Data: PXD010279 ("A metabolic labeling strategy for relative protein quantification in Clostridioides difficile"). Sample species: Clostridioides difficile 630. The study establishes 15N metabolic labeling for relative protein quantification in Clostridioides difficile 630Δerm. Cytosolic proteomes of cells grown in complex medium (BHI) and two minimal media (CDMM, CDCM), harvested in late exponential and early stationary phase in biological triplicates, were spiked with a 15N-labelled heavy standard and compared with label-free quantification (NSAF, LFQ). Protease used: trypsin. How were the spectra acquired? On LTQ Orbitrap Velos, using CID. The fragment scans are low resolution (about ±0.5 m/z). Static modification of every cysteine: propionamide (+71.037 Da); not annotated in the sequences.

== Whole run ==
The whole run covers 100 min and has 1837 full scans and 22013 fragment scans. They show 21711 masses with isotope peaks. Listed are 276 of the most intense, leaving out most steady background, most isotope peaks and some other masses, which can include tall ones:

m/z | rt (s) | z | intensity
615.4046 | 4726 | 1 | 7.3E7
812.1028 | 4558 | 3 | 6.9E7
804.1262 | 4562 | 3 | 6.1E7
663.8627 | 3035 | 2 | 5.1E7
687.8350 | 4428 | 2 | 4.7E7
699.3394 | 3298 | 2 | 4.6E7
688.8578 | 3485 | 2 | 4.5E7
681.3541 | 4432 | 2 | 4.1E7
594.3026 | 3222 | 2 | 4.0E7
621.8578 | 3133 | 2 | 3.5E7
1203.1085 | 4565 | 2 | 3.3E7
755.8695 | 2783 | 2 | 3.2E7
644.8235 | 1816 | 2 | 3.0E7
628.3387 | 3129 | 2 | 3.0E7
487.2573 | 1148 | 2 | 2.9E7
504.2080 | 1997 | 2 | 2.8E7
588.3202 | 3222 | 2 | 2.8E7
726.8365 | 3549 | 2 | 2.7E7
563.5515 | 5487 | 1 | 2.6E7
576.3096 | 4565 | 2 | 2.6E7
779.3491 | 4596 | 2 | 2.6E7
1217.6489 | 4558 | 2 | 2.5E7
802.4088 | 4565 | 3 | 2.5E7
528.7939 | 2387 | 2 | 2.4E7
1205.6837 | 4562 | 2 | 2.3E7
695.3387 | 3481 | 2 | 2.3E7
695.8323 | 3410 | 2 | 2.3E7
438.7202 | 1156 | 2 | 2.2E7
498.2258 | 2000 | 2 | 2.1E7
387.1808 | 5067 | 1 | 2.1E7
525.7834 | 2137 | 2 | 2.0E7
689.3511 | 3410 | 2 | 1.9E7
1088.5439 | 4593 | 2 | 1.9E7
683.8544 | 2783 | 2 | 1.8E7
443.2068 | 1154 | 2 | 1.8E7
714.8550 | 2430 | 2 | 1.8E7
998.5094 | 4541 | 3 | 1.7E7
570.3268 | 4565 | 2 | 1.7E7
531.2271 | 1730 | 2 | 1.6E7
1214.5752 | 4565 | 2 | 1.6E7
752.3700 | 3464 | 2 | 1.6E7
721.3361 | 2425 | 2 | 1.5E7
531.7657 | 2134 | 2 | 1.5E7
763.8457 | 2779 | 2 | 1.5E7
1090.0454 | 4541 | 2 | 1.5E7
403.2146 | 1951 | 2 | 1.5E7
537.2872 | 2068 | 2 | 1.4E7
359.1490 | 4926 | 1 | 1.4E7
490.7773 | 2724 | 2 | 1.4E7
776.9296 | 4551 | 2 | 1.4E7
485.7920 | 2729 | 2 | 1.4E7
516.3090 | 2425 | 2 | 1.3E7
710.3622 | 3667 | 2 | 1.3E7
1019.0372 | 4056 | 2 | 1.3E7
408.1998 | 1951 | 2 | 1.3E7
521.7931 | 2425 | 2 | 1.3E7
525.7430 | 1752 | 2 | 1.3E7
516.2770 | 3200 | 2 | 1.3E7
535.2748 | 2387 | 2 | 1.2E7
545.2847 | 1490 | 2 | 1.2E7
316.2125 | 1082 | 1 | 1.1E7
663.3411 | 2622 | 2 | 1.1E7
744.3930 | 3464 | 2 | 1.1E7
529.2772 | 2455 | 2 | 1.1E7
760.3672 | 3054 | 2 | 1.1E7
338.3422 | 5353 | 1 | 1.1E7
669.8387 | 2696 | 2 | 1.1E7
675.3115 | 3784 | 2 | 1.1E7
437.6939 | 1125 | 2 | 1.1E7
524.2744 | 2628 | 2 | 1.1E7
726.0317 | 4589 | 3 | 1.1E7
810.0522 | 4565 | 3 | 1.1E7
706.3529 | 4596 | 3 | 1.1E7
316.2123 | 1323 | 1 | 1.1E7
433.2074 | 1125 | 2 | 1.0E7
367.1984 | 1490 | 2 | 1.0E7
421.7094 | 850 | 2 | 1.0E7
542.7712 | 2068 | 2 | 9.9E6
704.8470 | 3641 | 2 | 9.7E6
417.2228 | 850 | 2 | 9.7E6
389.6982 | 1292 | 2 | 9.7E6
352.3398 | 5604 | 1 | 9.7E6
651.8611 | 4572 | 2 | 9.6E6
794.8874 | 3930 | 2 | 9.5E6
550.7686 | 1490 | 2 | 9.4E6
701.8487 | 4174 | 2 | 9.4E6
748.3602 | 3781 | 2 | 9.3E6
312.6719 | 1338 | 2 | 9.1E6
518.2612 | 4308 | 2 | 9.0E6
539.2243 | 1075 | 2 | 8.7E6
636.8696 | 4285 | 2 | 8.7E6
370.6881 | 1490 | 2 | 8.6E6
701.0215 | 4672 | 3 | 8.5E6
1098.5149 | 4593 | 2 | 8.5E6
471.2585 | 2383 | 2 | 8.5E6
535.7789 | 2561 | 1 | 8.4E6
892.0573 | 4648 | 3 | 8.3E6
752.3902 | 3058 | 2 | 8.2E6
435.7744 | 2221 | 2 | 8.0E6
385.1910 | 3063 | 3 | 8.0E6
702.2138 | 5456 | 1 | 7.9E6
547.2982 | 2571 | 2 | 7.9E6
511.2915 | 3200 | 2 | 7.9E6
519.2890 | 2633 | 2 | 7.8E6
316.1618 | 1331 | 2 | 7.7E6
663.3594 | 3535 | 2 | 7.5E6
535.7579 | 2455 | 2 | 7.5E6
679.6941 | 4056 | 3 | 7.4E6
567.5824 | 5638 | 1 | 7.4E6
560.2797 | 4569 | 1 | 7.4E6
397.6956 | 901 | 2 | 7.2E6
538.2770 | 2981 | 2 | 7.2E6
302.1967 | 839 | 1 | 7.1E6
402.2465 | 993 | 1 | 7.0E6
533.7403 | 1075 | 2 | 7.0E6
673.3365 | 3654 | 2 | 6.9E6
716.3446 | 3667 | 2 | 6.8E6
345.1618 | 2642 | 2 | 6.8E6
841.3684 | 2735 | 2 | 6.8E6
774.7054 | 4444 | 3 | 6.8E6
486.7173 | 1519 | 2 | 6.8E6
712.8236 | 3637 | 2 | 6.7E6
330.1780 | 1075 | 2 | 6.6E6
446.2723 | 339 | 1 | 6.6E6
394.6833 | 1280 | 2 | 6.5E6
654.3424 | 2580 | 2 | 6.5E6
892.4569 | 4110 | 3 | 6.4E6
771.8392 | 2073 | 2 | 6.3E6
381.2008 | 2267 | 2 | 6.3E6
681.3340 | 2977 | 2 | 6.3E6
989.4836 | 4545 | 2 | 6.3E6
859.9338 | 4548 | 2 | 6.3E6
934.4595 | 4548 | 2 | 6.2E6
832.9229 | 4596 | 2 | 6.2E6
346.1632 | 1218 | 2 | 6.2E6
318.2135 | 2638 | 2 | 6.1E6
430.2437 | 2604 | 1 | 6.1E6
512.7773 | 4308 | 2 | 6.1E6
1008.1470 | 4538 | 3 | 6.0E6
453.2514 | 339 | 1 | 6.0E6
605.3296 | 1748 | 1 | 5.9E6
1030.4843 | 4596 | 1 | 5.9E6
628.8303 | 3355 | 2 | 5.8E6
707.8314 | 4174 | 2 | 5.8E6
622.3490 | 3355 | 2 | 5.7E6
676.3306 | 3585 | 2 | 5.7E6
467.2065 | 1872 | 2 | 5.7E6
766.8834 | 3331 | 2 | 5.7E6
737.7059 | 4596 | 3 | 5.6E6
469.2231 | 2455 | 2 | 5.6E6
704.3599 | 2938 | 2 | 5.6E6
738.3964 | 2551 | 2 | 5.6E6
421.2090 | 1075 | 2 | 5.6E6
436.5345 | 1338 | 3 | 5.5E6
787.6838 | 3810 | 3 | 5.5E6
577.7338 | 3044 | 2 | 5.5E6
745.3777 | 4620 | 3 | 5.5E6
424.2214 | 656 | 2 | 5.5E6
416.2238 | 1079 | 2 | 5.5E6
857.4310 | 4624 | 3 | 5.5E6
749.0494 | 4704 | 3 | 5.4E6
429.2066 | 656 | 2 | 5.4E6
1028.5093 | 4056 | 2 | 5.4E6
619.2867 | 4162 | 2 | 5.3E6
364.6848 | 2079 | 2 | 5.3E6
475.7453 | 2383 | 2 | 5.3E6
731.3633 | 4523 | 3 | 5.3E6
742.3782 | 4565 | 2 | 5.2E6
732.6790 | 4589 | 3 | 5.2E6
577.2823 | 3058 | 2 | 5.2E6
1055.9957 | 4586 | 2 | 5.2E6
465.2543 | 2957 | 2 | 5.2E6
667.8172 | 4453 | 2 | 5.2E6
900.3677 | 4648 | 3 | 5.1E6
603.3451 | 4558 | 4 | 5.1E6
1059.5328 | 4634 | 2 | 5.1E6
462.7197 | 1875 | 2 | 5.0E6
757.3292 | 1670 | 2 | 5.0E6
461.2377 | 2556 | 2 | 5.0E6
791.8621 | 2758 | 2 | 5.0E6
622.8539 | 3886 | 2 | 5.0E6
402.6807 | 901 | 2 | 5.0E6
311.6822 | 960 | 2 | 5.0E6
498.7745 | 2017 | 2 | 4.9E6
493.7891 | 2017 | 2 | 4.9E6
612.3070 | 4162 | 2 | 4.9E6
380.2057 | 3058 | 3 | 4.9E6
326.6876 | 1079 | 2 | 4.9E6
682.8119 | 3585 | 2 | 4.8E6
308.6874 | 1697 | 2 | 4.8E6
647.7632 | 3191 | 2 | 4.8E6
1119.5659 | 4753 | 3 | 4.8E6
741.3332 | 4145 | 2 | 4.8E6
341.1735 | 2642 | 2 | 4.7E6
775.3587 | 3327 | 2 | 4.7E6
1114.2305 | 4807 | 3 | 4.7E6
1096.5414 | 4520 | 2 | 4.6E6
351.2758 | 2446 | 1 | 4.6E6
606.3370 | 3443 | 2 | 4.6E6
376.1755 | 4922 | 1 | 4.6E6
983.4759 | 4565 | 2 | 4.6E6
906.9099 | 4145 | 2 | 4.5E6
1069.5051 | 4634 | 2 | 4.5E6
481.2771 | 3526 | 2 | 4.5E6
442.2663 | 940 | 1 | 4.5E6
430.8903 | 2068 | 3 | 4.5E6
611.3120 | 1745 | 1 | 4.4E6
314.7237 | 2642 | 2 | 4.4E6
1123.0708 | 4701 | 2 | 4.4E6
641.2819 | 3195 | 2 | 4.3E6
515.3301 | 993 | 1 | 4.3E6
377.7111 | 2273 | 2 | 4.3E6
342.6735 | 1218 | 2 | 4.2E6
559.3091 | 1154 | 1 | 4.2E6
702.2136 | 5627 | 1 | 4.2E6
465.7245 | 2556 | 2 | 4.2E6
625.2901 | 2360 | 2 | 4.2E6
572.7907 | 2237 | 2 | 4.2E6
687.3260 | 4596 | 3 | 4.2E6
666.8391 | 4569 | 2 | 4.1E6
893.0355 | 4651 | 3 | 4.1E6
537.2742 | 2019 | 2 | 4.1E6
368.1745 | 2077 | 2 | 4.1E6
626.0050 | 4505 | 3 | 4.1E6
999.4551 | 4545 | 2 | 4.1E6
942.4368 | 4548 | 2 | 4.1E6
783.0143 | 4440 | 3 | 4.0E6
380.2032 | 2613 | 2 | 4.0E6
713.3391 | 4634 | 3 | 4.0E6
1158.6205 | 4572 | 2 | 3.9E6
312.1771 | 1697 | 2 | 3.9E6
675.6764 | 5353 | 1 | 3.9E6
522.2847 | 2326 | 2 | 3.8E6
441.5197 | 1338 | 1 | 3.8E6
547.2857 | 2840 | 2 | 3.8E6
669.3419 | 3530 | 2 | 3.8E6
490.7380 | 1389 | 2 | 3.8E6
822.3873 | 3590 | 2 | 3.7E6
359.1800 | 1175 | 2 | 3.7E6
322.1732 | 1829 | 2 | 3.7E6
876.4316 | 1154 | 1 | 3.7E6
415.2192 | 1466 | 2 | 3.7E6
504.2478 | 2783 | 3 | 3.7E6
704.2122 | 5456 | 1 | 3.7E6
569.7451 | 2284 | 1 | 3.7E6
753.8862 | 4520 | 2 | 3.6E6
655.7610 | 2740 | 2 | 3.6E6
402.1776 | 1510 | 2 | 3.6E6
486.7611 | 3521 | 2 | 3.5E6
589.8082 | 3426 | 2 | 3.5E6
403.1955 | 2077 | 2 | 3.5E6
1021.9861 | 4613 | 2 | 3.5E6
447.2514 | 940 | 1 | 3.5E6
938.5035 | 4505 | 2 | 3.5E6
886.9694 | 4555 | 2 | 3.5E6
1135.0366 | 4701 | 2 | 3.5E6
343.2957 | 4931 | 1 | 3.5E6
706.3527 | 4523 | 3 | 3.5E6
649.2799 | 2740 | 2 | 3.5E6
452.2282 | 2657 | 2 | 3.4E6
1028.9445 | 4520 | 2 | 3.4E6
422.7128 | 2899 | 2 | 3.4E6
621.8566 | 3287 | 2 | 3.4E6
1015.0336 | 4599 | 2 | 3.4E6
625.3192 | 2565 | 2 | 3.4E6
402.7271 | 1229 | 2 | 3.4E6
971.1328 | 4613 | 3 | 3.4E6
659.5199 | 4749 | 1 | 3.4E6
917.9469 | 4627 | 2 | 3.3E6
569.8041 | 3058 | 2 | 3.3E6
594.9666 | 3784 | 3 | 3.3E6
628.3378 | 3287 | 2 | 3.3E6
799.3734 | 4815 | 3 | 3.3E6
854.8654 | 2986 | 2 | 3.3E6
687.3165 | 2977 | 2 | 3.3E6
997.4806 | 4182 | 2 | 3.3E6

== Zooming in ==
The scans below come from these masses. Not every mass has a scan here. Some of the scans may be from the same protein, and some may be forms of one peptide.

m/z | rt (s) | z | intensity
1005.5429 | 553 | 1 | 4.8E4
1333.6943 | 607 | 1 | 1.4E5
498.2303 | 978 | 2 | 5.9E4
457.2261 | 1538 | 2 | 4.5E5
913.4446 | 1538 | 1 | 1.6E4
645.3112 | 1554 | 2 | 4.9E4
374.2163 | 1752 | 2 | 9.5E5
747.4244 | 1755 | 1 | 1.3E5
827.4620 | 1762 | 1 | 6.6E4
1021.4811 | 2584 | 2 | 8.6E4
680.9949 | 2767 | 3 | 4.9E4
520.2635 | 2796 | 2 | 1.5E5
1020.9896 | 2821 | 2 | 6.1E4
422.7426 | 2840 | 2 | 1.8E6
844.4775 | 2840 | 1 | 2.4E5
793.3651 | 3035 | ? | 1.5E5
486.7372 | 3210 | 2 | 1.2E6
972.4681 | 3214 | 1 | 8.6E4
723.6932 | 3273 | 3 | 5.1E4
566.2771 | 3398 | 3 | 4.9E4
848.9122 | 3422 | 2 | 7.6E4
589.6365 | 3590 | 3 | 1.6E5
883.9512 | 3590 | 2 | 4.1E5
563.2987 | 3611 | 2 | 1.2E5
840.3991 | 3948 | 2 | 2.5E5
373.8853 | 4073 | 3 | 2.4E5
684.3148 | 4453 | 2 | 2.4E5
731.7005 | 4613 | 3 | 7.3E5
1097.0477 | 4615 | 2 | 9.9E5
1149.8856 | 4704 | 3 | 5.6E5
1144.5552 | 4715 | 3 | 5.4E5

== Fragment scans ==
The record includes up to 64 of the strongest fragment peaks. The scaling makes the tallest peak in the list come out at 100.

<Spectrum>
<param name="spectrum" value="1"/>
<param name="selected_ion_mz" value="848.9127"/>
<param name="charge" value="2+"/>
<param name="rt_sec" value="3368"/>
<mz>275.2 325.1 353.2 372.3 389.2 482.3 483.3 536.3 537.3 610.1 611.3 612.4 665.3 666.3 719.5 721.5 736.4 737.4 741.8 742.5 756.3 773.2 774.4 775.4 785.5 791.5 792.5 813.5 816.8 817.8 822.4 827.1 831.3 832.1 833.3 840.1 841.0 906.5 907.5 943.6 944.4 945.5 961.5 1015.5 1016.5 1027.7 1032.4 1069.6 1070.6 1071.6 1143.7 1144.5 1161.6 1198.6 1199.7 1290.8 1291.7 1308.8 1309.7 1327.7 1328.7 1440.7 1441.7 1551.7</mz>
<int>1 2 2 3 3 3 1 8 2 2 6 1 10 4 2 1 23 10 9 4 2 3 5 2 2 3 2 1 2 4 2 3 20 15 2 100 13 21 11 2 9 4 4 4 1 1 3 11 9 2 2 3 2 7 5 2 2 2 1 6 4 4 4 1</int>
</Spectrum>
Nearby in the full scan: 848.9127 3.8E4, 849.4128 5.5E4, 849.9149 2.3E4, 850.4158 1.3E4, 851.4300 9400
Top hit: QQIEEYGIAEFNQK 99%
From: Isoleucine--tRNA ligase (ileS, Q182V2)
Marked peaks: 275.2 y2 +QK, 389.2 y3 +N, 536.3 y4 +F, 665.3 y5 +E, 736.4 y6 +A, 906.5 y8 +GI, 1069.6 y9 +Y, 1198.6 y10 +E, 1327.7 y11 +E, 1440.7 y12 +I, 791.5 b6, 961.5 b8 +GI, 1032.4 b9 +A, 1161.6 b10 +E, 372.3 y3-NH3, 353.2 b3-NH3, 482.3 b4-NH3, 611.3 b5-NH3, 774.4 b6-NH3, 831.3 b7-NH3, 943.6 b8-H2O, 944.4 b8-NH3, 1015.5 b9-NH3, 1144.5 b10-NH3, 840.1 precursor-H2O^2, 537.3 y4 iso1, 612.4 b5-NH3 iso1, 666.3 y5 iso1, 737.4 y6 iso1, 775.4 b6-NH3 iso1, 907.5 y8 iso1, 945.5 b8-NH3 iso1, 1016.5 b9-NH3 iso1, 1070.6 y9 iso1, 1199.7 y10 iso1, 1328.7 y11 iso1

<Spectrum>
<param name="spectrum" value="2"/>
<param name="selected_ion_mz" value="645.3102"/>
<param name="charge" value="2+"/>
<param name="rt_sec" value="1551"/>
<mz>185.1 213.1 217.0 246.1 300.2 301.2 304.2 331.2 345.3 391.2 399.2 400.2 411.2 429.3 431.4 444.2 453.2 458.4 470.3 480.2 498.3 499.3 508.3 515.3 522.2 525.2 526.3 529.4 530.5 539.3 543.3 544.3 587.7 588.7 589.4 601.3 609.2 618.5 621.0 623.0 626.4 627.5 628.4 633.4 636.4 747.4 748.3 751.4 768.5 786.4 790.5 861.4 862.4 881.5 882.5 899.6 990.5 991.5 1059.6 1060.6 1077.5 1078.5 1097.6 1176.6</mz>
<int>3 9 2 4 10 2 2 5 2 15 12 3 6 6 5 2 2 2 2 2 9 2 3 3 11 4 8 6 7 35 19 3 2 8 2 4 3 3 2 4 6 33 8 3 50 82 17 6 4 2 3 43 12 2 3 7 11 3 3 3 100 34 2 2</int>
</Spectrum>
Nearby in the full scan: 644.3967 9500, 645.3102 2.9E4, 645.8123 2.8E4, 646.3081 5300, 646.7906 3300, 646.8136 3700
Top hit: IVSENPQMSER 99%
From: Transcription antiterminator, PTS operon regulator (CD630_23280, Q185K2)
Marked peaks: 304.2 y2 +ER, 391.2 y3 +S, 522.2 y4 +M, 747.4 y6 +PQ, 861.4 y7 +N, 431.4 y7^2, 990.5 y8 +E, 1077.5 y9 +S, 539.3 y9^2, 213.1 b2 +IV, 300.2 b3 +S, 429.3 b4 +E, 543.3 b5 +N, 768.5 b7 +PQ, 899.6 b8 +M, 633.4 y5-NH3, 1059.6 y9-H2O, 411.2 b4-H2O, 525.2 b5-H2O, 526.3 b5-NH3, 751.4 b7-NH3, 881.5 b8-H2O, 882.5 b8-NH3, 1097.6 b10-H2O, 185.1 a2, 515.3 a5, 636.4 precursor-H2O^2, 544.3 b5 iso1, 748.3 y6 iso1, 862.4 y7 iso1, 991.5 y8 iso1, 1078.5 y9 iso1

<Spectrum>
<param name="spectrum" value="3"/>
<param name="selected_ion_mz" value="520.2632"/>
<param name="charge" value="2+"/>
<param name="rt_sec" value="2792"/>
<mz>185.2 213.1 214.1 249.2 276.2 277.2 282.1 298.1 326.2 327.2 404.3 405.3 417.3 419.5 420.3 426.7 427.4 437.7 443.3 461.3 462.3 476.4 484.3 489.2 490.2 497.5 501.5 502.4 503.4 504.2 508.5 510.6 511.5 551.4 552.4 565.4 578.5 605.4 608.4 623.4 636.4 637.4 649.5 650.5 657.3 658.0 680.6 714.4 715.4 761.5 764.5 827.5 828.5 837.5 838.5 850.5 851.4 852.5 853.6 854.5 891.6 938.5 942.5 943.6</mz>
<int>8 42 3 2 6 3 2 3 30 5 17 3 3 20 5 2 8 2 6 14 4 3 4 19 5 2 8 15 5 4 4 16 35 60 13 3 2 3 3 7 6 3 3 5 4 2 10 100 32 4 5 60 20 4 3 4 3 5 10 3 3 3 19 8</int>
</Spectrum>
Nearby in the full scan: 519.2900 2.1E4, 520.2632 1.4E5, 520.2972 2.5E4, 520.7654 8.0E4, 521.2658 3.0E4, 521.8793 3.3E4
Top hit: no confident match

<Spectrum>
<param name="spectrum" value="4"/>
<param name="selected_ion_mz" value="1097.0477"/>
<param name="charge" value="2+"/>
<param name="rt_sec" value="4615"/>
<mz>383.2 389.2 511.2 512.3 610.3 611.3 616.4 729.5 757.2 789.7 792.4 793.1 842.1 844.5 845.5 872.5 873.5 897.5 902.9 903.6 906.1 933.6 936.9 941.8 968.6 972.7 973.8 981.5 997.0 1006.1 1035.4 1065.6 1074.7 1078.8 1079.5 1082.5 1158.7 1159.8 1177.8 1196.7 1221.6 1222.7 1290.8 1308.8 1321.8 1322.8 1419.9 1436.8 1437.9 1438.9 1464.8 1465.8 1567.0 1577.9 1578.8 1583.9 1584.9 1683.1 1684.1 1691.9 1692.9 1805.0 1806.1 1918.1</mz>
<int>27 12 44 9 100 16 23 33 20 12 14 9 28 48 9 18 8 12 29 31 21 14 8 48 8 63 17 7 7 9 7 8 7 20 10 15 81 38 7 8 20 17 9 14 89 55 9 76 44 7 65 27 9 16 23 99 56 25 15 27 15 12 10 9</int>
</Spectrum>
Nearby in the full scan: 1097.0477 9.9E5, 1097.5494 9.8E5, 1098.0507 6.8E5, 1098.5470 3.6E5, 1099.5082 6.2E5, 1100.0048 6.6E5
Top hit: [Gln->pyro-Glu]-QAEAQVFDYWKDINILEK 99%
From: Isoleucine--tRNA ligase (ileS, Q182V2)
Marked peaks: 389.2 y3 +LEK, 616.4 y5 +NI, 729.5 y6 +I, 844.5 y7 +D, 972.7 y8 +K, 1158.7 y9 +W, 1321.8 y10 +Y, 1436.8 y11 +D, 1583.9 y12 +F, 792.4 y12^2, 1683.1 y13 +V, 842.1 y13^2, 906.1 y14^2 +Q, 941.8 y15^2 +A, 1006.1 y16^2 +E, 383.2 b4, 511.2 b5 +Q, 610.3 b6 +V, 872.5 b8 +FD, 1035.4 b9 +Y, 1221.6 b10 +W, 1464.8 b12 +KD, 1577.9 b13 +I, 789.7 b13^2, 1691.9 b14 +N, 1805.0 b15 +I, 902.9 b15^2, 1918.1 b16 +L, 997.0 y16-H2O^2, 512.3 b5 iso1, 611.3 b6 iso1, 845.5 y7 iso1, 873.5 b8 iso1, 973.8 y8 iso1, 1159.8 y9 iso1, 1222.7 b10 iso1, 1322.8 y10 iso1, 1437.9 y11 iso1, 1465.8 b12 iso1, 1584.9 y12 iso1, 1684.1 y13 iso1, 1692.9 b14 iso1, 1806.1 b15 iso1

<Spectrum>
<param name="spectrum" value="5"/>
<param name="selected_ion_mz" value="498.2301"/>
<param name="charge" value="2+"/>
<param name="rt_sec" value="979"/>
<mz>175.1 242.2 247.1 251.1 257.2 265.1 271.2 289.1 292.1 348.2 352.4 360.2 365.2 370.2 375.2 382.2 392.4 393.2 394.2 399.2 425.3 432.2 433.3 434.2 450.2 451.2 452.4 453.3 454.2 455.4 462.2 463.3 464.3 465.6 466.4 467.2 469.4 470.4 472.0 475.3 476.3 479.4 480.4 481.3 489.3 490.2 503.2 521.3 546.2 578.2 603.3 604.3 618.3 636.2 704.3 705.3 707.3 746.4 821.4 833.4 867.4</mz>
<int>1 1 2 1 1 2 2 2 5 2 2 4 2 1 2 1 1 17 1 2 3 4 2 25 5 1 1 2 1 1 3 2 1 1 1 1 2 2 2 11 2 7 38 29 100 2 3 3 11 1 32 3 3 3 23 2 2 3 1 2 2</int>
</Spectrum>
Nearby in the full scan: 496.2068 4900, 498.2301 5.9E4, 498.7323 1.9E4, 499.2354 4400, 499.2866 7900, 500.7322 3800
Top hit: GAYTGADANR 99%
From: Transcription antiterminator, PTS operon regulator (CD630_23280, Q185K2)
Marked peaks: 289.1 y2 +NR, 360.2 y3 +A, 475.3 y4 +D, 546.2 y5 +A, 603.3 y6 +G, 704.3 y7 +T, 867.4 y8 +Y, 434.2 y8^2, 292.1 b3 +GAY, 393.2 b4 +T, 450.2 b5 +G, 521.3 b6 +A, 636.2 b7 +D, 271.2 y2-H2O, 432.2 b5-H2O, 503.2 b6-H2O, 618.3 b7-H2O, 489.3 precursor-H2O^2, 394.2 b4 iso1, 451.2 b5 iso1, 476.3 y4 iso1, 604.3 y6 iso1, 705.3 y7 iso1

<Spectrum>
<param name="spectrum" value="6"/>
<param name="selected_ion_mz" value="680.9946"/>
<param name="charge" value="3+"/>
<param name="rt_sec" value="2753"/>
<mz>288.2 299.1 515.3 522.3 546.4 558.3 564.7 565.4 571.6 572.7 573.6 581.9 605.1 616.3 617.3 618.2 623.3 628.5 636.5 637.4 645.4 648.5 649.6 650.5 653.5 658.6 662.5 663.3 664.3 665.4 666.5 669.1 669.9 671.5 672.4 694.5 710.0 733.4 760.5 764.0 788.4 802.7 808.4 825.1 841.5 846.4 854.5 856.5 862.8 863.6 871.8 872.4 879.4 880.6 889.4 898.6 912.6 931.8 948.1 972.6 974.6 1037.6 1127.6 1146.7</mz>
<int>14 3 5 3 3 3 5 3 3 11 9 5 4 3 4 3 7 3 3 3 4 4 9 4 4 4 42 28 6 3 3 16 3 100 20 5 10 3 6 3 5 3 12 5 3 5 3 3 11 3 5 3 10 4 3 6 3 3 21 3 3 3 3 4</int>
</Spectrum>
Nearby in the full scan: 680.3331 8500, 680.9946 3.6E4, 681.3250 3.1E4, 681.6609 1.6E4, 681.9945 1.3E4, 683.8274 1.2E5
Top hit: AGAVSETTATDSAANATFEVK 99%
From: Hemagglutinin/adhesin cwpV (cwpV, Q188W0)
Marked peaks: 522.3 y4, 623.3 y5 +T, 694.5 y6 +A, 808.4 y7 +N, 879.4 y8 +A, 1037.6 y10 +SA, 662.5 y13^2 +ATD, 764.0 y15^2 +TT, 299.1 b4, 515.3 b6 +SE, 616.3 b7 +T, 788.4 b9 +TA, 889.4 b10 +T, 617.3 b14^2, 710.0 b16^2 +NA, 862.8 y17-H2O^2, 572.7 b13-H2O^2, 948.1 b20^2 or y19-H2O^2, 880.6 y8 iso1

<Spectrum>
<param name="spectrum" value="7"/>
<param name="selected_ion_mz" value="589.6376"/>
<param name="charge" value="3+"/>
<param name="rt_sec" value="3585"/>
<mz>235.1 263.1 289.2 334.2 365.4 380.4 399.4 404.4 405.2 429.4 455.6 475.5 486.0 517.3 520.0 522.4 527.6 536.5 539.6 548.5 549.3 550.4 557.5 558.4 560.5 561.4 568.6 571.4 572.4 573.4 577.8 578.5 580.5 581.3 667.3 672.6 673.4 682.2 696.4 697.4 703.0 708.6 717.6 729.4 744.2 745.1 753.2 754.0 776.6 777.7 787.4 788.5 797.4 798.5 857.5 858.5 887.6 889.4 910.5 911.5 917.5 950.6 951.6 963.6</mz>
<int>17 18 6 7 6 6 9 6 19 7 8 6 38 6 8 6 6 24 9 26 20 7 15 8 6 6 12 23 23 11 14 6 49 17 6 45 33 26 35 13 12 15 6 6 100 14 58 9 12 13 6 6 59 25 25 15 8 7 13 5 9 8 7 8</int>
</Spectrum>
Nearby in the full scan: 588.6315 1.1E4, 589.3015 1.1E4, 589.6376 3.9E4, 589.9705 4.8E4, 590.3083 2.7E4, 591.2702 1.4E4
Top hit: YVAAPAVGQLTFDATDK 99%
From: Hemagglutinin/adhesin cwpV (cwpV, Q188W0)
Marked peaks: 549.3 y5, 696.4 y6 +F, 797.4 y7 +T, 399.4 y7^2, 910.5 y8 +L, 520.0 y9^2 +Q, 548.5 y10^2 +G, 682.2 y13^2 +PAV, 717.6 y14^2 +A, 753.2 y15^2 +A, 263.1 b2 +YV, 334.2 b3 +A, 405.2 b4 +A, 729.4 b8, 365.4 b8^2, 857.5 b9 +Q, 429.4 b9^2, 486.0 b10^2 +L, 536.5 b11^2 +T, 703.0 b14^2 +FDA, 708.6 y14-H2O^2, 235.1 a2, 550.4 y5 iso1, 697.4 y6 iso1, 798.5 y7 iso1, 858.5 b9 iso1, 911.5 y8 iso1

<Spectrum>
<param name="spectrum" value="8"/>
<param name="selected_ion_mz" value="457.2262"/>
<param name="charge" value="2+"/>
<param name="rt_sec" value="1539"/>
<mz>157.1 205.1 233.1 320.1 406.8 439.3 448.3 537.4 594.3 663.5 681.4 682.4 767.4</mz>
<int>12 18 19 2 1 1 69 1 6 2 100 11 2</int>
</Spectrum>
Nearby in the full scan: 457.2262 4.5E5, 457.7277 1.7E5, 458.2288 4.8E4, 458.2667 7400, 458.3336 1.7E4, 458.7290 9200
Top hit: TMSGYQVK 99%
From: Isoleucine--tRNA ligase (ileS, Q182V2)
Marked peaks: 537.4 y4, 594.3 y5 +G, 681.4 y6 +S, 233.1 b2 +TM, 320.1 b3 +S, 767.4 b7, 663.5 y6-H2O, 205.1 a2, 448.3 precursor-H2O^2, 682.4 y6 iso1

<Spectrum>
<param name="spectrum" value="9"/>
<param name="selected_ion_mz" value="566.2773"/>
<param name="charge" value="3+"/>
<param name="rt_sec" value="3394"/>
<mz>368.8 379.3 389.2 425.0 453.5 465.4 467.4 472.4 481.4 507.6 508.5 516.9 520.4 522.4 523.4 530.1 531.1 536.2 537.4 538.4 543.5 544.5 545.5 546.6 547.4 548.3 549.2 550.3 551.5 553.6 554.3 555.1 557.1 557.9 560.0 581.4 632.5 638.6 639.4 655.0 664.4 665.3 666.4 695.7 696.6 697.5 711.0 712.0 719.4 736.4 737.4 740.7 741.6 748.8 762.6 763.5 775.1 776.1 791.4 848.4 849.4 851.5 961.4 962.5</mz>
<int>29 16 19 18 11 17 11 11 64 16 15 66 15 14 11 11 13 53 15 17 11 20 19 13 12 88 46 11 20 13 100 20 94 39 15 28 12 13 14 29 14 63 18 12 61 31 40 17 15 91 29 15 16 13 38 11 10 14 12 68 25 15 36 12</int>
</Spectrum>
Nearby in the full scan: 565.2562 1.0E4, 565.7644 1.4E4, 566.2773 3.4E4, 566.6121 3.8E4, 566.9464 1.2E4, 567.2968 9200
Same neutral mass as scan 1, at another charge and at about the same time. Shared peaks include scan 1's b6, b8, y3, y4, y5 and y6.
Top hit: QQIEEYGIAEFNQK 99%
From: Isoleucine--tRNA ligase (ileS, Q182V2)
Marked peaks: 389.2 y3 +NQK, 536.2 y4 +F, 665.3 y5 +E, 736.4 y6 +A, 368.8 y6^2, 664.4 y11^2, 791.4 b6, 848.4 b7 +G, 961.4 b8 +I, 481.4 b8^2, 516.9 b9^2 +A, 581.4 b10^2 +E, 655.0 b11^2 +F, 776.1 b13^2 or y13-H2O^2, 537.4 y4 iso1, 666.4 y5 iso1, 737.4 y6 iso1, 962.5 b8 iso1

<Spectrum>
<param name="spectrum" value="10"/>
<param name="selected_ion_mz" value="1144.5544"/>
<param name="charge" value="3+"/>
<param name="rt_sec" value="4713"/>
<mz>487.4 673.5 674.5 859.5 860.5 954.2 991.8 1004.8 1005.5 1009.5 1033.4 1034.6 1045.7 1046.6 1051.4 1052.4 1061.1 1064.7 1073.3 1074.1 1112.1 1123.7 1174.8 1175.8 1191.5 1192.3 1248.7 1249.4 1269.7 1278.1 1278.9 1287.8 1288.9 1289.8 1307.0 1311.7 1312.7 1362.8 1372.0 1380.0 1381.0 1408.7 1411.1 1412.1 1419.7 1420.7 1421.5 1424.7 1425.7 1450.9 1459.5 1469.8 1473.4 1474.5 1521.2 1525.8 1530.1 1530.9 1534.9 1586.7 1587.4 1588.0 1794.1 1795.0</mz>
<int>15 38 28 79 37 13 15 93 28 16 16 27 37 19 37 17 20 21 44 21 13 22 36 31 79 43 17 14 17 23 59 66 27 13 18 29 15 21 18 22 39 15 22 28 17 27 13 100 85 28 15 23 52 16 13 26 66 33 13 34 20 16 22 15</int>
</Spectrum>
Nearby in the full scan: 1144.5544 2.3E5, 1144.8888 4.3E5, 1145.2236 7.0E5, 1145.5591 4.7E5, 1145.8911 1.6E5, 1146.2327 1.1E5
Top hit: MAYEVDLDNPYITLDNNYIESVWWILNK 90%
From: Isoleucine--tRNA ligase (ileS, Q182V2)
Marked peaks: 487.4 y4, 673.5 y5 +W, 859.5 y6 +W, 1045.7 y8 +SV, 1174.8 y9 +E, 1287.8 y10 +I, 1450.9 y11 +Y, 1794.1 y14 +DNN, 954.2 y15^2 +L, 1004.8 y16^2 +T, 1061.1 y17^2 +I, 1191.5 y19^2 +PY, 1419.7 y23^2, 1051.4 b9, 1311.7 b11 +PY, 1424.7 b12 +I, 1525.8 b13 +T, 991.8 b17^2, 1073.3 b18^2 +Y, 1473.4 b24^2, 1530.1 b25^2 +I, 1586.7 b26^2 +L, 1269.7 y10-H2O, 1034.6 b9-NH3, 1278.1 b22-H2O^2, 860.5 y6 iso1, 1046.6 y8 iso1, 1052.4 b9 iso1, 1175.8 y9 iso1, 1288.9 y10 iso1, 1312.7 b11 iso1, 1425.7 b12 iso1, 1795.0 y14 iso1

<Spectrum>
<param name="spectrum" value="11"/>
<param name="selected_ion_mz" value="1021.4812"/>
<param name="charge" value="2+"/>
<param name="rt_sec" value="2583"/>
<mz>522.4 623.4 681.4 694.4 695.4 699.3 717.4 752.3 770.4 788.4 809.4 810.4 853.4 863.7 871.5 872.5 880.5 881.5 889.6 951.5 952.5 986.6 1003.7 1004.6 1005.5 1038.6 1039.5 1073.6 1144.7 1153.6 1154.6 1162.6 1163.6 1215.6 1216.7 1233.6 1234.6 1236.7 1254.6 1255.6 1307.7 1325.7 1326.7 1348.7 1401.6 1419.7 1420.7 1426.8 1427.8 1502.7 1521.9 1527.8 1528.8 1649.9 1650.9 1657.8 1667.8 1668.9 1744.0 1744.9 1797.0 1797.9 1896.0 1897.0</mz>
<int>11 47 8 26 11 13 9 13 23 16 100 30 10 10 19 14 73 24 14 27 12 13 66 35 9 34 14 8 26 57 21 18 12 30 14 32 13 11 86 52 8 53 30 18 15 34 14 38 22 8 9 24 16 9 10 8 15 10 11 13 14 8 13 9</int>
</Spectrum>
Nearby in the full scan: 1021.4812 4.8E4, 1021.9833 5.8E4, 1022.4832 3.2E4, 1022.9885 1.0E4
Relative to scan 6, this peptide measures about 0.99 Da heavier. Shared peaks include that scan's b9, b10, y4, y5 and y6.
Top hit: AGAVSETTATDSAAN[Deamidated]ATFEVK 98%
From: Hemagglutinin/adhesin cwpV (cwpV, Q188W0)
Marked peaks: 522.4 y4, 623.4 y5 +T, 694.4 y6 +A, 809.4 y7 +N[Deamidated], 880.5 y8 +A, 951.5 y9 +A, 1038.6 y10 +S, 1153.6 y11 +D, 1254.6 y12 +T, 1325.7 y13 +A, 1426.8 y14 +T, 1527.8 y15 +T, 1744.0 y17 +SE, 717.4 b8, 788.4 b9 +A, 889.6 b10 +T, 1162.6 b13 +DSA, 1233.6 b14 +A, 1348.7 b15 +N[Deamidated], 1419.7 b16 +A, 1667.8 b18 +TF, 1236.7 y12-H2O, 1307.7 y13-H2O, 699.3 b8-H2O, 770.4 b9-H2O, 871.5 b10-H2O, 1073.6 b12-H2O, 1144.7 b13-H2O, 1215.6 b14-H2O, 1401.6 b16-H2O, 1502.7 b17-H2O, 1650.9 b18-NH3, 1896.0 b20 or y19-H2O, 695.4 y6 iso1, 810.4 y7 iso1, 881.5 y8 iso1, 952.5 y9 iso1, 1039.5 y10 iso1, 1154.6 y11 iso1, 1163.6 b13 iso1, 1216.7 b14-H2O iso1, 1234.6 b14 iso1, 1255.6 y12 iso1, 1326.7 y13 iso1, 1420.7 b16 iso1, 1427.8 y14 iso1, 1528.8 y15 iso1, 1668.9 b18 iso1, 1744.9 y17 iso1

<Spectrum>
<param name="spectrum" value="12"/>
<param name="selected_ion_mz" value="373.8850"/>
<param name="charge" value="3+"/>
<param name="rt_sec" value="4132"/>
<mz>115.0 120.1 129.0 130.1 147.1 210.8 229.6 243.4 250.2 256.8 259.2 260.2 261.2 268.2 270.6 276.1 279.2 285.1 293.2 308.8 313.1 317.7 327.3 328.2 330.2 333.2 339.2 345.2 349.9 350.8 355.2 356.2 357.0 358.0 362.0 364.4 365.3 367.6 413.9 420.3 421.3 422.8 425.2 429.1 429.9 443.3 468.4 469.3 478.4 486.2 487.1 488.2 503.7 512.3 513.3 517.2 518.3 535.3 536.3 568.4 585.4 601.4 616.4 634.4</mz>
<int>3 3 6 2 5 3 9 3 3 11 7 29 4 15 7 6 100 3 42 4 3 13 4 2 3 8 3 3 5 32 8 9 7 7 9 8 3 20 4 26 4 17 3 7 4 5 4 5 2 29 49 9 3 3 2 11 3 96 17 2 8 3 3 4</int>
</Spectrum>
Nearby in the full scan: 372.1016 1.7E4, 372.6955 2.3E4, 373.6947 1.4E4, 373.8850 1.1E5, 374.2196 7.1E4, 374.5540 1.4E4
Top hit: FKPLVDSSVK 99%
From: Isoleucine--tRNA ligase (ileS, Q182V2)
Marked peaks: 147.1 y1 +K, 333.2 y3 +SV, 420.3 y4 +S, 535.3 y5 +D, 268.2 y5^2, 634.4 y6 +V, 317.7 y6^2, 422.8 y8^2 +PL, 276.1 b2 +FK, 585.4 b5 +PLV, 293.2 b5^2, 350.8 b6^2 +D, 517.2 y5-H2O, 355.2 b3-H2O, 356.2 b3-NH3, 469.3 b4-NH3, 345.2 a3, 487.1 b9^2 or y9^2, 421.3 y4 iso1, 518.3 y5-H2O iso1, 536.3 y5 iso1

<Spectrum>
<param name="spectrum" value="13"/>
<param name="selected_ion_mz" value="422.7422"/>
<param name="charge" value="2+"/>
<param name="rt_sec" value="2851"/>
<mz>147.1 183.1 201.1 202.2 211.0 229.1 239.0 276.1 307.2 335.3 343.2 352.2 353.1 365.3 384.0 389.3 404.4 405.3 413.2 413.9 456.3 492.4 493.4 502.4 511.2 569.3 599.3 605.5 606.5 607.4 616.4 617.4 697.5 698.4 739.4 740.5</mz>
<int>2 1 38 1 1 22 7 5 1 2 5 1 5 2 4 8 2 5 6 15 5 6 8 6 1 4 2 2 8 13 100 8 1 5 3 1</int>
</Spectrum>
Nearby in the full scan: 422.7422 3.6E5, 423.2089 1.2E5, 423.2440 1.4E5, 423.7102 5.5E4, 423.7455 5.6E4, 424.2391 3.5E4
Against scan 4, this peptide measures about 1348.61 Da lighter. Recurring here: scan 4's y3 and y5. Moved by the same mass: scan 4's b13 to 229.1 (b2 here), b14 to 343.2 (b3 here), b15 to 456.3 (b4 here), b16 to 569.3 (b5 here).
Top hit: DINILEK 98%
From: Isoleucine--tRNA ligase (ileS, Q182V2)
Marked peaks: 147.1 y1 +K, 276.1 y2 +E, 389.3 y3 +L, 502.4 y4 +I, 616.4 y5 +N, 229.1 b2 +DI, 343.2 b3 +N, 456.3 b4 +I, 569.3 b5 +L, 698.4 b6 +E, 201.1 a2, 413.9 precursor-H2O^2, 617.4 y5 iso1

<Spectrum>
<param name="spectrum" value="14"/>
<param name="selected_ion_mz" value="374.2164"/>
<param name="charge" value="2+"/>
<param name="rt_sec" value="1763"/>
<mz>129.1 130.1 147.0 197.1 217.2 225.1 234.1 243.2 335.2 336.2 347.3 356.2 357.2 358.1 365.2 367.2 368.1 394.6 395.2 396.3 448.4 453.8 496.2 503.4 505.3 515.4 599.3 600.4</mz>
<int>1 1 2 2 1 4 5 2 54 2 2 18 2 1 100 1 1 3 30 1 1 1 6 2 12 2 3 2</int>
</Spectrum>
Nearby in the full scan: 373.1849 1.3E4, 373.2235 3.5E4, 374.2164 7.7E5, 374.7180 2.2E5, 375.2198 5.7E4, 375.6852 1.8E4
Top hit: ELGLTSK 99%
From: Isoleucine--tRNA ligase (ileS, Q182V2)
Marked peaks: 147.0 y1 +K, 234.1 y2 +S, 335.2 y3 +T, 505.3 y5 +GL, 225.1 b2-H2O, 395.2 b4-H2O, 496.2 b5-H2O, 365.2 precursor-H2O^2, 396.3 b4-H2O iso1

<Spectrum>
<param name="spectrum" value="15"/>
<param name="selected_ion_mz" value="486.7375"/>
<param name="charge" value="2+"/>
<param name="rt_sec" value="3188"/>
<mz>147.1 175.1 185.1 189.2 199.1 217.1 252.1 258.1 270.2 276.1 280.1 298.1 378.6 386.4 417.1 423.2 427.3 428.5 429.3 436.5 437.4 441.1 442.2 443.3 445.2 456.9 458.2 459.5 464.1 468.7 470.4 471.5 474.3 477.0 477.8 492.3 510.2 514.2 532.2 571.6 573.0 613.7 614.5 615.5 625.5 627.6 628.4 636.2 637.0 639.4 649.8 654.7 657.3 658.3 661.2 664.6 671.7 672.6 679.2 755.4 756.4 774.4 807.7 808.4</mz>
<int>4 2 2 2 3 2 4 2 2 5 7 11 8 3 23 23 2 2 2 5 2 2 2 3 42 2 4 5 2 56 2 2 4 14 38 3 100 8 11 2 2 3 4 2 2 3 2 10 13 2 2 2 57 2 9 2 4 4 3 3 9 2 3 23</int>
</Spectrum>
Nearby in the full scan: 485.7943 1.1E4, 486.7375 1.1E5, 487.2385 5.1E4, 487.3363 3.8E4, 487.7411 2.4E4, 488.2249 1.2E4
Top hit: ESVFSFEK 99%
From: Isoleucine--tRNA ligase (ileS, Q182V2)
Marked peaks: 147.1 y1 +K, 276.1 y2 +E, 423.2 y3 +F, 510.2 y4 +S, 657.3 y5 +F, 756.4 y6 +V, 217.1 b2 +ES, 258.1 y2-H2O, 492.3 y4-H2O, 639.4 y5-H2O, 199.1 b2-H2O, 298.1 b3-H2O, 445.2 b4-H2O, 532.2 b5-H2O, 679.2 b6-H2O, 808.4 b7-H2O, 189.2 a2, 477.8 precursor-H2O^2, 658.3 y5 iso1

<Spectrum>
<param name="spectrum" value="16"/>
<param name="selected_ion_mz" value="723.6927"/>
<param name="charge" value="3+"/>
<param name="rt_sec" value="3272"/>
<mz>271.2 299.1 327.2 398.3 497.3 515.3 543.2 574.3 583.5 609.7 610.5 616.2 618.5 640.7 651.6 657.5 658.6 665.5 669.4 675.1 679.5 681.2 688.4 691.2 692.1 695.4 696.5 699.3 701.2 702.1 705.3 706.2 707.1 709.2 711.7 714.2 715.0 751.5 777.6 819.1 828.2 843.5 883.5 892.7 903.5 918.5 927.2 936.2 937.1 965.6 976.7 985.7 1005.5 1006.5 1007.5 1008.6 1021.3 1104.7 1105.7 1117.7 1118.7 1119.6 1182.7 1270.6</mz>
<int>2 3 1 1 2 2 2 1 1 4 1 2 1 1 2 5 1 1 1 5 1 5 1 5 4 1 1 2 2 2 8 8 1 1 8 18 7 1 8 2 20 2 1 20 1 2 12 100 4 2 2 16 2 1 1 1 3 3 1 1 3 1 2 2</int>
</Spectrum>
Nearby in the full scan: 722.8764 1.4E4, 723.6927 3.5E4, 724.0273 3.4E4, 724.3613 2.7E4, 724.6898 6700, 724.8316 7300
Compared with scan 6, this peptide measures about 128.09 Da heavier. Recurring here: scan 6's b4 and b7. Moved by the same mass, divided by the ion's charge: that scan's y15^2 to 828.2 (y16^2 here).
Top hit: AGAVSETTATDSAANATFEVKK 99%
From: Hemagglutinin/adhesin cwpV (cwpV, Q188W0)
Marked peaks: 691.2 y13^2, 777.6 y15^2 +TA, 828.2 y16^2 +T, 892.7 y17^2 +E, 985.7 y19^2 +VS, 657.5 y19^3, 1021.3 y20^2 +A, 681.2 y20^3, 299.1 b4, 616.2 b7 +SET, 927.2 y18-H2O^2 or y18-NH3^2, 936.2 y18^2 or y8

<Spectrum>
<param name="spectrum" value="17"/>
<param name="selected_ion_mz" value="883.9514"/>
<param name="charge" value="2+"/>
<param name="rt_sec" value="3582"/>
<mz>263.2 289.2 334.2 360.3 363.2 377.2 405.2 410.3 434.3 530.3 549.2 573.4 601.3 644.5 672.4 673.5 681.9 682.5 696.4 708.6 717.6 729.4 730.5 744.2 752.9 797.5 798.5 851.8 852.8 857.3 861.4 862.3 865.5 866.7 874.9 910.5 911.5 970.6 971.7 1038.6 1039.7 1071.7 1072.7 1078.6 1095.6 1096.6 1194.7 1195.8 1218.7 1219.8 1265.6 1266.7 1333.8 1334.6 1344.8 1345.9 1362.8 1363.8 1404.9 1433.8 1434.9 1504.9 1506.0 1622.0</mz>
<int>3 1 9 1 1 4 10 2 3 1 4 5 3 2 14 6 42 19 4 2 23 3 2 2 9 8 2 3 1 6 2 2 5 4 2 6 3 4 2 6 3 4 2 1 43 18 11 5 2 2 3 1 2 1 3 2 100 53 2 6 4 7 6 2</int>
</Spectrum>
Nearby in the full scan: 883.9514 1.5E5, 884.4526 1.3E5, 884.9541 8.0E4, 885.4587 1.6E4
Same neutral mass as scan 7, at another charge and at about the same time. Shared peaks include scan 7's b8, y5, y6, y7, y8, y13^2, y14^2 and y15^2.
Top hit: YVAAPAVGQLTFDATDK 99%
From: Hemagglutinin/adhesin cwpV (cwpV, Q188W0)
Marked peaks: 363.2 y3 +TDK, 434.3 y4 +A, 549.2 y5 +D, 696.4 y6 +F, 797.5 y7 +T, 910.5 y8 +L, 1038.6 y9 +Q, 1095.6 y10 +G, 1194.7 y11 +V, 1265.6 y12 +A, 1362.8 y13 +P, 681.9 y13^2, 1433.8 y14 +A, 717.6 y14^2, 1504.9 y15 +A, 752.9 y15^2, 263.2 b2 +YV, 334.2 b3 +A, 405.2 b4 +A, 573.4 b6 +PA, 672.4 b7 +V, 729.4 b8 +G, 970.6 b10 +QL, 1071.7 b11 +T, 1218.7 b12 +F, 1333.8 b13 +D, 1404.9 b14 +A, 1078.6 y10-NH3, 1344.8 y13-H2O, 708.6 y14-H2O^2, 377.2 a4, 644.5 a7, 673.5 b7 iso1, 730.5 b8 iso1, 798.5 y7 iso1, 911.5 y8 iso1, 971.7 b10 iso1, 1039.7 y9 iso1, 1072.7 b11 iso1, 1096.6 y10 iso1, 1195.8 y11 iso1, 1266.7 y12 iso1, 1334.6 b13 iso1, 1345.9 y13-H2O iso1, 1363.8 y13 iso1, 1434.9 y14 iso1

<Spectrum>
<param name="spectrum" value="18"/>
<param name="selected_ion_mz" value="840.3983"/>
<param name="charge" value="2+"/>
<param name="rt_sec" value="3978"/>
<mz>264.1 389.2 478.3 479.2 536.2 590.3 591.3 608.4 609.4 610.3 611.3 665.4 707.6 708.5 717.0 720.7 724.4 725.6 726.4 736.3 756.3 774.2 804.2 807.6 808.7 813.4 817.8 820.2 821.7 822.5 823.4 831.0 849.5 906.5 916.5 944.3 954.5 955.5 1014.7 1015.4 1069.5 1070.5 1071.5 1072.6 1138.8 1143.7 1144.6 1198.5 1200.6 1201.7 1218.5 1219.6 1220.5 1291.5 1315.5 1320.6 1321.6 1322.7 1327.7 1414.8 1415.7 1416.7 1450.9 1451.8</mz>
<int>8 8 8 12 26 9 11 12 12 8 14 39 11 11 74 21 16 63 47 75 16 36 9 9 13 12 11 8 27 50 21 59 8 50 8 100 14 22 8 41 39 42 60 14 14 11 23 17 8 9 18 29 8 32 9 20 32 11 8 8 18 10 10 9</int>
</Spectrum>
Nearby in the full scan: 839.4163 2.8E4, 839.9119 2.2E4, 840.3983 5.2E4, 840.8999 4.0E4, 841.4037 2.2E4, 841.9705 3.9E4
Against scan 9, the neutral mass is about 17.03 Da lighter. Shared peaks include that scan's y3, y4, y5 and y6. Shifted by that mass: that scan's b6 to 774.2, b8 to 944.3.
Top hit: [Gln->pyro-Glu]-QQIEEYGIAEFNQK 99%
From: Isoleucine--tRNA ligase (ileS, Q182V2)
Marked peaks: 389.2 y3 +NQK, 536.2 y4 +F, 665.4 y5 +E, 736.3 y6 +A, 849.5 y7 +I, 906.5 y8 +G, 1069.5 y9 +Y, 1198.5 y10 +E, 1327.7 y11 +E, 720.7 y12^2 +I, 611.3 b5, 774.2 b6 +Y, 944.3 b8 +GI, 1015.4 b9 +A, 1144.6 b10 +E, 1291.5 b11 +F, 756.3 b6-H2O, 813.4 b7-H2O, 831.0 precursor-H2O^2

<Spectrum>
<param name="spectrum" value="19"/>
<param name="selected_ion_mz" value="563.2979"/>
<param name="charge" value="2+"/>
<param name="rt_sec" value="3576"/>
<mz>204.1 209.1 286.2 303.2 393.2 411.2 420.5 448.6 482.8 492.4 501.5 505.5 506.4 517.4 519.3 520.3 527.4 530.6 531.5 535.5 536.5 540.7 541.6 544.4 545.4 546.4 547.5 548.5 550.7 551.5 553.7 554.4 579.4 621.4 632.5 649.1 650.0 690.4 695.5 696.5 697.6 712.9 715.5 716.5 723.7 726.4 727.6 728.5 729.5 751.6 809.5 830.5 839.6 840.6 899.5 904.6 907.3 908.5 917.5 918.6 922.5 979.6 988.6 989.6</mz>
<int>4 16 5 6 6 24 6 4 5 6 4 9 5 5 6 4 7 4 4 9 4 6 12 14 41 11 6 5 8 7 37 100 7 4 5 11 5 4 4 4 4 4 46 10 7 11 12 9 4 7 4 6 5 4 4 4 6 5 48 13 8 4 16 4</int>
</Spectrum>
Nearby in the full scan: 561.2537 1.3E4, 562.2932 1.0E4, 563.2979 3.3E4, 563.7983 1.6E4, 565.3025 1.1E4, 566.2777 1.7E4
Top hit: HASDPISTIGK 99%
From: Hemagglutinin/adhesin cwpV (cwpV, Q188W0)
Marked peaks: 505.5 y5, 715.5 y7 +PI, 830.5 y8 +D, 917.5 y9 +S, 988.6 y10 +A, 209.1 b2 +HA, 411.2 b4 +SD, 621.4 b6 +PI, 809.5 b8 +ST, 922.5 b9 +I, 979.6 b10 +G, 899.5 y9-H2O, 393.2 b4-H2O, 690.4 b7-H2O, 904.6 b9-H2O, 554.4 precursor-H2O^2, 716.5 y7 iso1, 918.6 y9 iso1, 989.6 y10 iso1

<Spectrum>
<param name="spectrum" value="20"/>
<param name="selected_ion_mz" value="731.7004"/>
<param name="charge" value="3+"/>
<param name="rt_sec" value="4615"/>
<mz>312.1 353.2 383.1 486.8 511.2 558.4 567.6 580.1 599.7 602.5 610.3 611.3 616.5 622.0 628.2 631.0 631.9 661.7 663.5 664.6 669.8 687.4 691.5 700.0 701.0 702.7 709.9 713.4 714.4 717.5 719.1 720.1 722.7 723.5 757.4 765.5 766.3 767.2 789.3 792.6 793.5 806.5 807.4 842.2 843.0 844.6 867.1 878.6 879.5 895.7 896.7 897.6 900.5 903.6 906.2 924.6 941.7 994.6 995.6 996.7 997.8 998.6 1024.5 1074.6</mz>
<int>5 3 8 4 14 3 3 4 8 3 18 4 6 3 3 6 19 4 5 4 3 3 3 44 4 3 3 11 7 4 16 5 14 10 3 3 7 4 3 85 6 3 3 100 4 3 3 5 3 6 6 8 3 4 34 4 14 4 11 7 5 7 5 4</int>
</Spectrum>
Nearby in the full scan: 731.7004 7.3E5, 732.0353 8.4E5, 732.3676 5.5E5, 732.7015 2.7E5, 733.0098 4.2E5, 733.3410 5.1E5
The same neutral mass as scan 4, at another charge and at about the same time. Shared peaks include that scan's b4, b5, b6, y5, y12^2, y13^2, y14^2 and y15^2.
Top hit: [Gln->pyro-Glu]-QAEAQVFDYWKDINILEK 99%
From: Isoleucine--tRNA ligase (ileS, Q182V2)
Marked peaks: 616.5 y5, 719.1 y11^2, 792.6 y12^2 +F, 842.2 y13^2 +V, 906.2 y14^2 +Q, 941.7 y15^2 +A, 312.1 b3 +[Gln->pyro-Glu]-QAE, 383.1 b4 +A, 511.2 b5 +Q, 610.3 b6 +V, 757.4 b7 +F

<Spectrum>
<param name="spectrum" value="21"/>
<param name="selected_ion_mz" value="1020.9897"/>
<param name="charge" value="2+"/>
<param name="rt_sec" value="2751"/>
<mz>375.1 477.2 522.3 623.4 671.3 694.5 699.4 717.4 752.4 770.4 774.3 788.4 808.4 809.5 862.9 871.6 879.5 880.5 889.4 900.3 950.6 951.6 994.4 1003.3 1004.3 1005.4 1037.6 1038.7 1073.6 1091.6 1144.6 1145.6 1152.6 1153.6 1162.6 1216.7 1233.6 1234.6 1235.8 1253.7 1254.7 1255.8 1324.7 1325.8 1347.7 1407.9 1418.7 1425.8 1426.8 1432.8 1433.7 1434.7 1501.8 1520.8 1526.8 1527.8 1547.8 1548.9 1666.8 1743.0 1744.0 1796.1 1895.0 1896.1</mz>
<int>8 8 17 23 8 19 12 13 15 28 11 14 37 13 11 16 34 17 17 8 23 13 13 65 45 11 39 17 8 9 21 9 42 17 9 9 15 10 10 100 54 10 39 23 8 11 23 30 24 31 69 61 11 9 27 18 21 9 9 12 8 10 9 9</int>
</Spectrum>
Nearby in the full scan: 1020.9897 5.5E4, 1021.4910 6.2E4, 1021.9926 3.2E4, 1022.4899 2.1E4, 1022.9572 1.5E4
Same neutral mass as scan 6, at another charge and at about the same time. The peaks in common include that scan's b9, b10, y4, y5, y6, y7, y8 and y10.
Top hit: AGAVSETTATDSAANATFEVK 99%
From: Hemagglutinin/adhesin cwpV (cwpV, Q188W0)
Marked peaks: 522.3 y4, 623.4 y5 +T, 694.5 y6 +A, 808.4 y7 +N, 879.5 y8 +A, 950.6 y9 +A, 1037.6 y10 +S, 1152.6 y11 +D, 1253.7 y12 +T, 1324.7 y13 +A, 1425.8 y14 +T, 1526.8 y15 +T, 1743.0 y17 +SE, 717.4 b8, 788.4 b9 +A, 889.4 b10 +T, 1091.6 b12 +DS, 1162.6 b13 +A, 1233.6 b14 +A, 1347.7 b15 +N, 1418.7 b16 +A, 1666.8 b18 +TF, 1895.0 b20 +EV, 699.4 b8-H2O, 770.4 b9-H2O, 871.6 b10-H2O, 1073.6 b12-H2O, 1144.6 b13-H2O, 1501.8 b17-H2O, 809.5 y7 iso1, 880.5 y8 iso1, 951.6 y9 iso1, 1038.7 y10 iso1, 1145.6 b13-H2O iso1, 1153.6 y11 iso1, 1234.6 b14 iso1, 1254.7 y12 iso1, 1325.8 y13 iso1, 1426.8 y14 iso1, 1527.8 y15 iso1, 1744.0 y17 iso1, 1896.1 b20 iso1

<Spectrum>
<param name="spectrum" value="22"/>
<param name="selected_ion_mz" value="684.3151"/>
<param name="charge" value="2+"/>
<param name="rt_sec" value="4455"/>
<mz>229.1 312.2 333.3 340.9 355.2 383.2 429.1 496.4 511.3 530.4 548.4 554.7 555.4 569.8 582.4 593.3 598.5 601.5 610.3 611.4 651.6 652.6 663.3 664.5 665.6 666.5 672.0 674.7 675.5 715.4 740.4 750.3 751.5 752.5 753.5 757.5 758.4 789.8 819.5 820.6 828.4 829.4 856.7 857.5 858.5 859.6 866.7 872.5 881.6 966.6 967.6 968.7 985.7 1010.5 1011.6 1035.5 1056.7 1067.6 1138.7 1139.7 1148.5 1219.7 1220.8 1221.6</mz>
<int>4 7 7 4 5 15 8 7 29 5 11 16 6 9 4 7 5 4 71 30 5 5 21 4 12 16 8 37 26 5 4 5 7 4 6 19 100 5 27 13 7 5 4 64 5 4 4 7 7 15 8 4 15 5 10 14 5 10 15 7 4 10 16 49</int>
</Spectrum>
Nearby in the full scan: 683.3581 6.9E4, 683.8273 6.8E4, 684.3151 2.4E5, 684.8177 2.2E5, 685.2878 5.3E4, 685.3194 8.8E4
Compared with scan 20, this peptide measures about 825.46 Da lighter. Shared peaks include that scan's b3, b4, b5, b6 and b7.
Top hit: [Gln->pyro-Glu]-QAEAQVFDYWK 99%
From: Isoleucine--tRNA ligase (ileS, Q182V2)
Marked peaks: 333.3 y2 +WK, 496.4 y3 +Y, 611.4 y4 +D, 758.4 y5 +F, 857.5 y6 +V, 985.7 y7 +Q, 1056.7 y8 +A, 312.2 b3 +[Gln->pyro-Glu]-QAE, 383.2 b4 +A, 511.3 b5 +Q, 610.3 b6 +V, 757.5 b7 +F, 872.5 b8 +D, 1035.5 b9 +Y, 1221.6 b10 +W, 355.2 a4, 582.4 a6, 858.5 y6 iso1

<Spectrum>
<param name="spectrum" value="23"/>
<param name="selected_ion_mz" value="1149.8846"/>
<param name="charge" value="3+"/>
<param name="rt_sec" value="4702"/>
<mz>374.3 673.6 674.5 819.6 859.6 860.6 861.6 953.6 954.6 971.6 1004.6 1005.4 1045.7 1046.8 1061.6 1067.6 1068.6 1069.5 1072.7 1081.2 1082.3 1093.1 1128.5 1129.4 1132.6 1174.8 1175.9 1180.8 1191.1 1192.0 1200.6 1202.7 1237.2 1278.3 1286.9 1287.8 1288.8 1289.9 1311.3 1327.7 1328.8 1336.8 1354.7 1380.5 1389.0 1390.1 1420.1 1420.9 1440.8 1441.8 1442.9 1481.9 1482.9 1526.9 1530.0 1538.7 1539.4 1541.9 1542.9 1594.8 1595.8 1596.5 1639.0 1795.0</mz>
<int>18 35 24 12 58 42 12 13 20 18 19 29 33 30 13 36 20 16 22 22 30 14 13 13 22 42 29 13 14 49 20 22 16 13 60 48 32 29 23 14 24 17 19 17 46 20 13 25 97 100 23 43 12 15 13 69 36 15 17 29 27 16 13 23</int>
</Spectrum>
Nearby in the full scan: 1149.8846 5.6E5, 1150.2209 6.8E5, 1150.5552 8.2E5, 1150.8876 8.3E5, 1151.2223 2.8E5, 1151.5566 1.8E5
Relative to scan 10, this peptide measures about 15.99 Da heavier. The peaks in common include scan 10's y5, y6, y8, y9, y10, y16^2, y19^2 and y23^2. Moved by the same mass, divided by the ion's charge: scan 10's b9 to 1067.6, b11 to 1327.7, b12 to 1440.8, b13 to 1541.9, b18^2 to 1081.2.
Top hit: M[Oxidation]AYEVDLDNPYITLDNNYIESVWWILNK 90%
From: Isoleucine--tRNA ligase (ileS, Q182V2)
Marked peaks: 374.3 y3 +LNK, 673.6 y5 +WI, 859.6 y6 +W, 1045.7 y8 +SV, 1174.8 y9 +E, 1287.8 y10 +I, 1004.6 y16^2, 1191.1 y19^2 +PYI, 1420.1 y23^2, 953.6 b8, 1067.6 b9 +N, 1327.7 b11 +PY, 1440.8 b12 +I, 1541.9 b13 +T, 1081.2 b18^2, 1068.6 b9 iso1, 1175.9 y9 iso1, 1288.8 y10 iso1, 1441.8 b12 iso1, 1542.9 b13 iso1

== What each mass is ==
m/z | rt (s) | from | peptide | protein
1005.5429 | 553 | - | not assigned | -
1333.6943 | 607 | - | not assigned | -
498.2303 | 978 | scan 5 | GAYTGADANR | Transcription antiterminator, PTS operon regulator (Q185K2)
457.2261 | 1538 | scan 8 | TMSGYQVK | ileS
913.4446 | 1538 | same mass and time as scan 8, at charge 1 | TMSGYQVK | ileS
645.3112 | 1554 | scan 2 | IVSENPQMSER | Transcription antiterminator, PTS operon regulator (Q185K2)
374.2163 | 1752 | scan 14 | ELGLTSK | ileS
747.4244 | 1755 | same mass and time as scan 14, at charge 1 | ELGLTSK | ileS
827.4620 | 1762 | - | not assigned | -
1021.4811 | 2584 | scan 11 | AGAVSETTATDSAAN[Deamidated]ATFEVK | cwpV
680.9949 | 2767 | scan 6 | AGAVSETTATDSAANATFEVK | cwpV
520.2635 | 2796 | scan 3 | not assigned | -
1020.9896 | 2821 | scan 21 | AGAVSETTATDSAANATFEVK | cwpV
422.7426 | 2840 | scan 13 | DINILEK | ileS
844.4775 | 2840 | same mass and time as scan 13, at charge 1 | DINILEK | ileS
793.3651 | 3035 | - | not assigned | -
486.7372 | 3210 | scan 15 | ESVFSFEK | ileS
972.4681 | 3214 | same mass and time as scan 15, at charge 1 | ESVFSFEK | ileS
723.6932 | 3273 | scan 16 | AGAVSETTATDSAANATFEVKK | cwpV
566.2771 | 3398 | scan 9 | QQIEEYGIAEFNQK | ileS
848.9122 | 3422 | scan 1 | QQIEEYGIAEFNQK | ileS
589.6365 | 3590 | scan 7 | YVAAPAVGQLTFDATDK | cwpV
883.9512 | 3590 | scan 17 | YVAAPAVGQLTFDATDK | cwpV
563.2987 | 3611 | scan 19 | HASDPISTIGK | cwpV
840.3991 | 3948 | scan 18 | [Gln->pyro-Glu]-QQIEEYGIAEFNQK | ileS
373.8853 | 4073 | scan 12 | FKPLVDSSVK | ileS
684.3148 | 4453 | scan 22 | [Gln->pyro-Glu]-QAEAQVFDYWK | ileS
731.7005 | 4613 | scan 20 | [Gln->pyro-Glu]-QAEAQVFDYWKDINILEK | ileS
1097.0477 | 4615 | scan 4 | [Gln->pyro-Glu]-QAEAQVFDYWKDINILEK | ileS
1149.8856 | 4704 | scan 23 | M[Oxidation]AYEVDLDNPYITLDNNYIESVWWILNK | ileS
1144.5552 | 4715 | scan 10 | MAYEVDLDNPYITLDNNYIESVWWILNK | ileS

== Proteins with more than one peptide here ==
- Scans 1, 4, 8, 9, 10, 12, 13, 14, 15, 18, 20, 22 and 23: 9 peptides of Isoleucine--tRNA ligase (ileS, Q182V2). These scans cover residues 4-31, 74-81, 100-120, 123-130 and 139-166 of its 1035 residues.
- Scans 2 and 5: 2 peptides of Transcription antiterminator, PTS operon regulator (CD630_23280, Q185K2). These scans cover residues 65-75 and 220-229 of its 979 residues.
- Scans 6, 7, 11, 16, 17, 19 and 21: 4 peptides of Hemagglutinin/adhesin cwpV (cwpV, Q188W0). These scans cover residues 735-773 and 1599-1609 of its 1622 residues.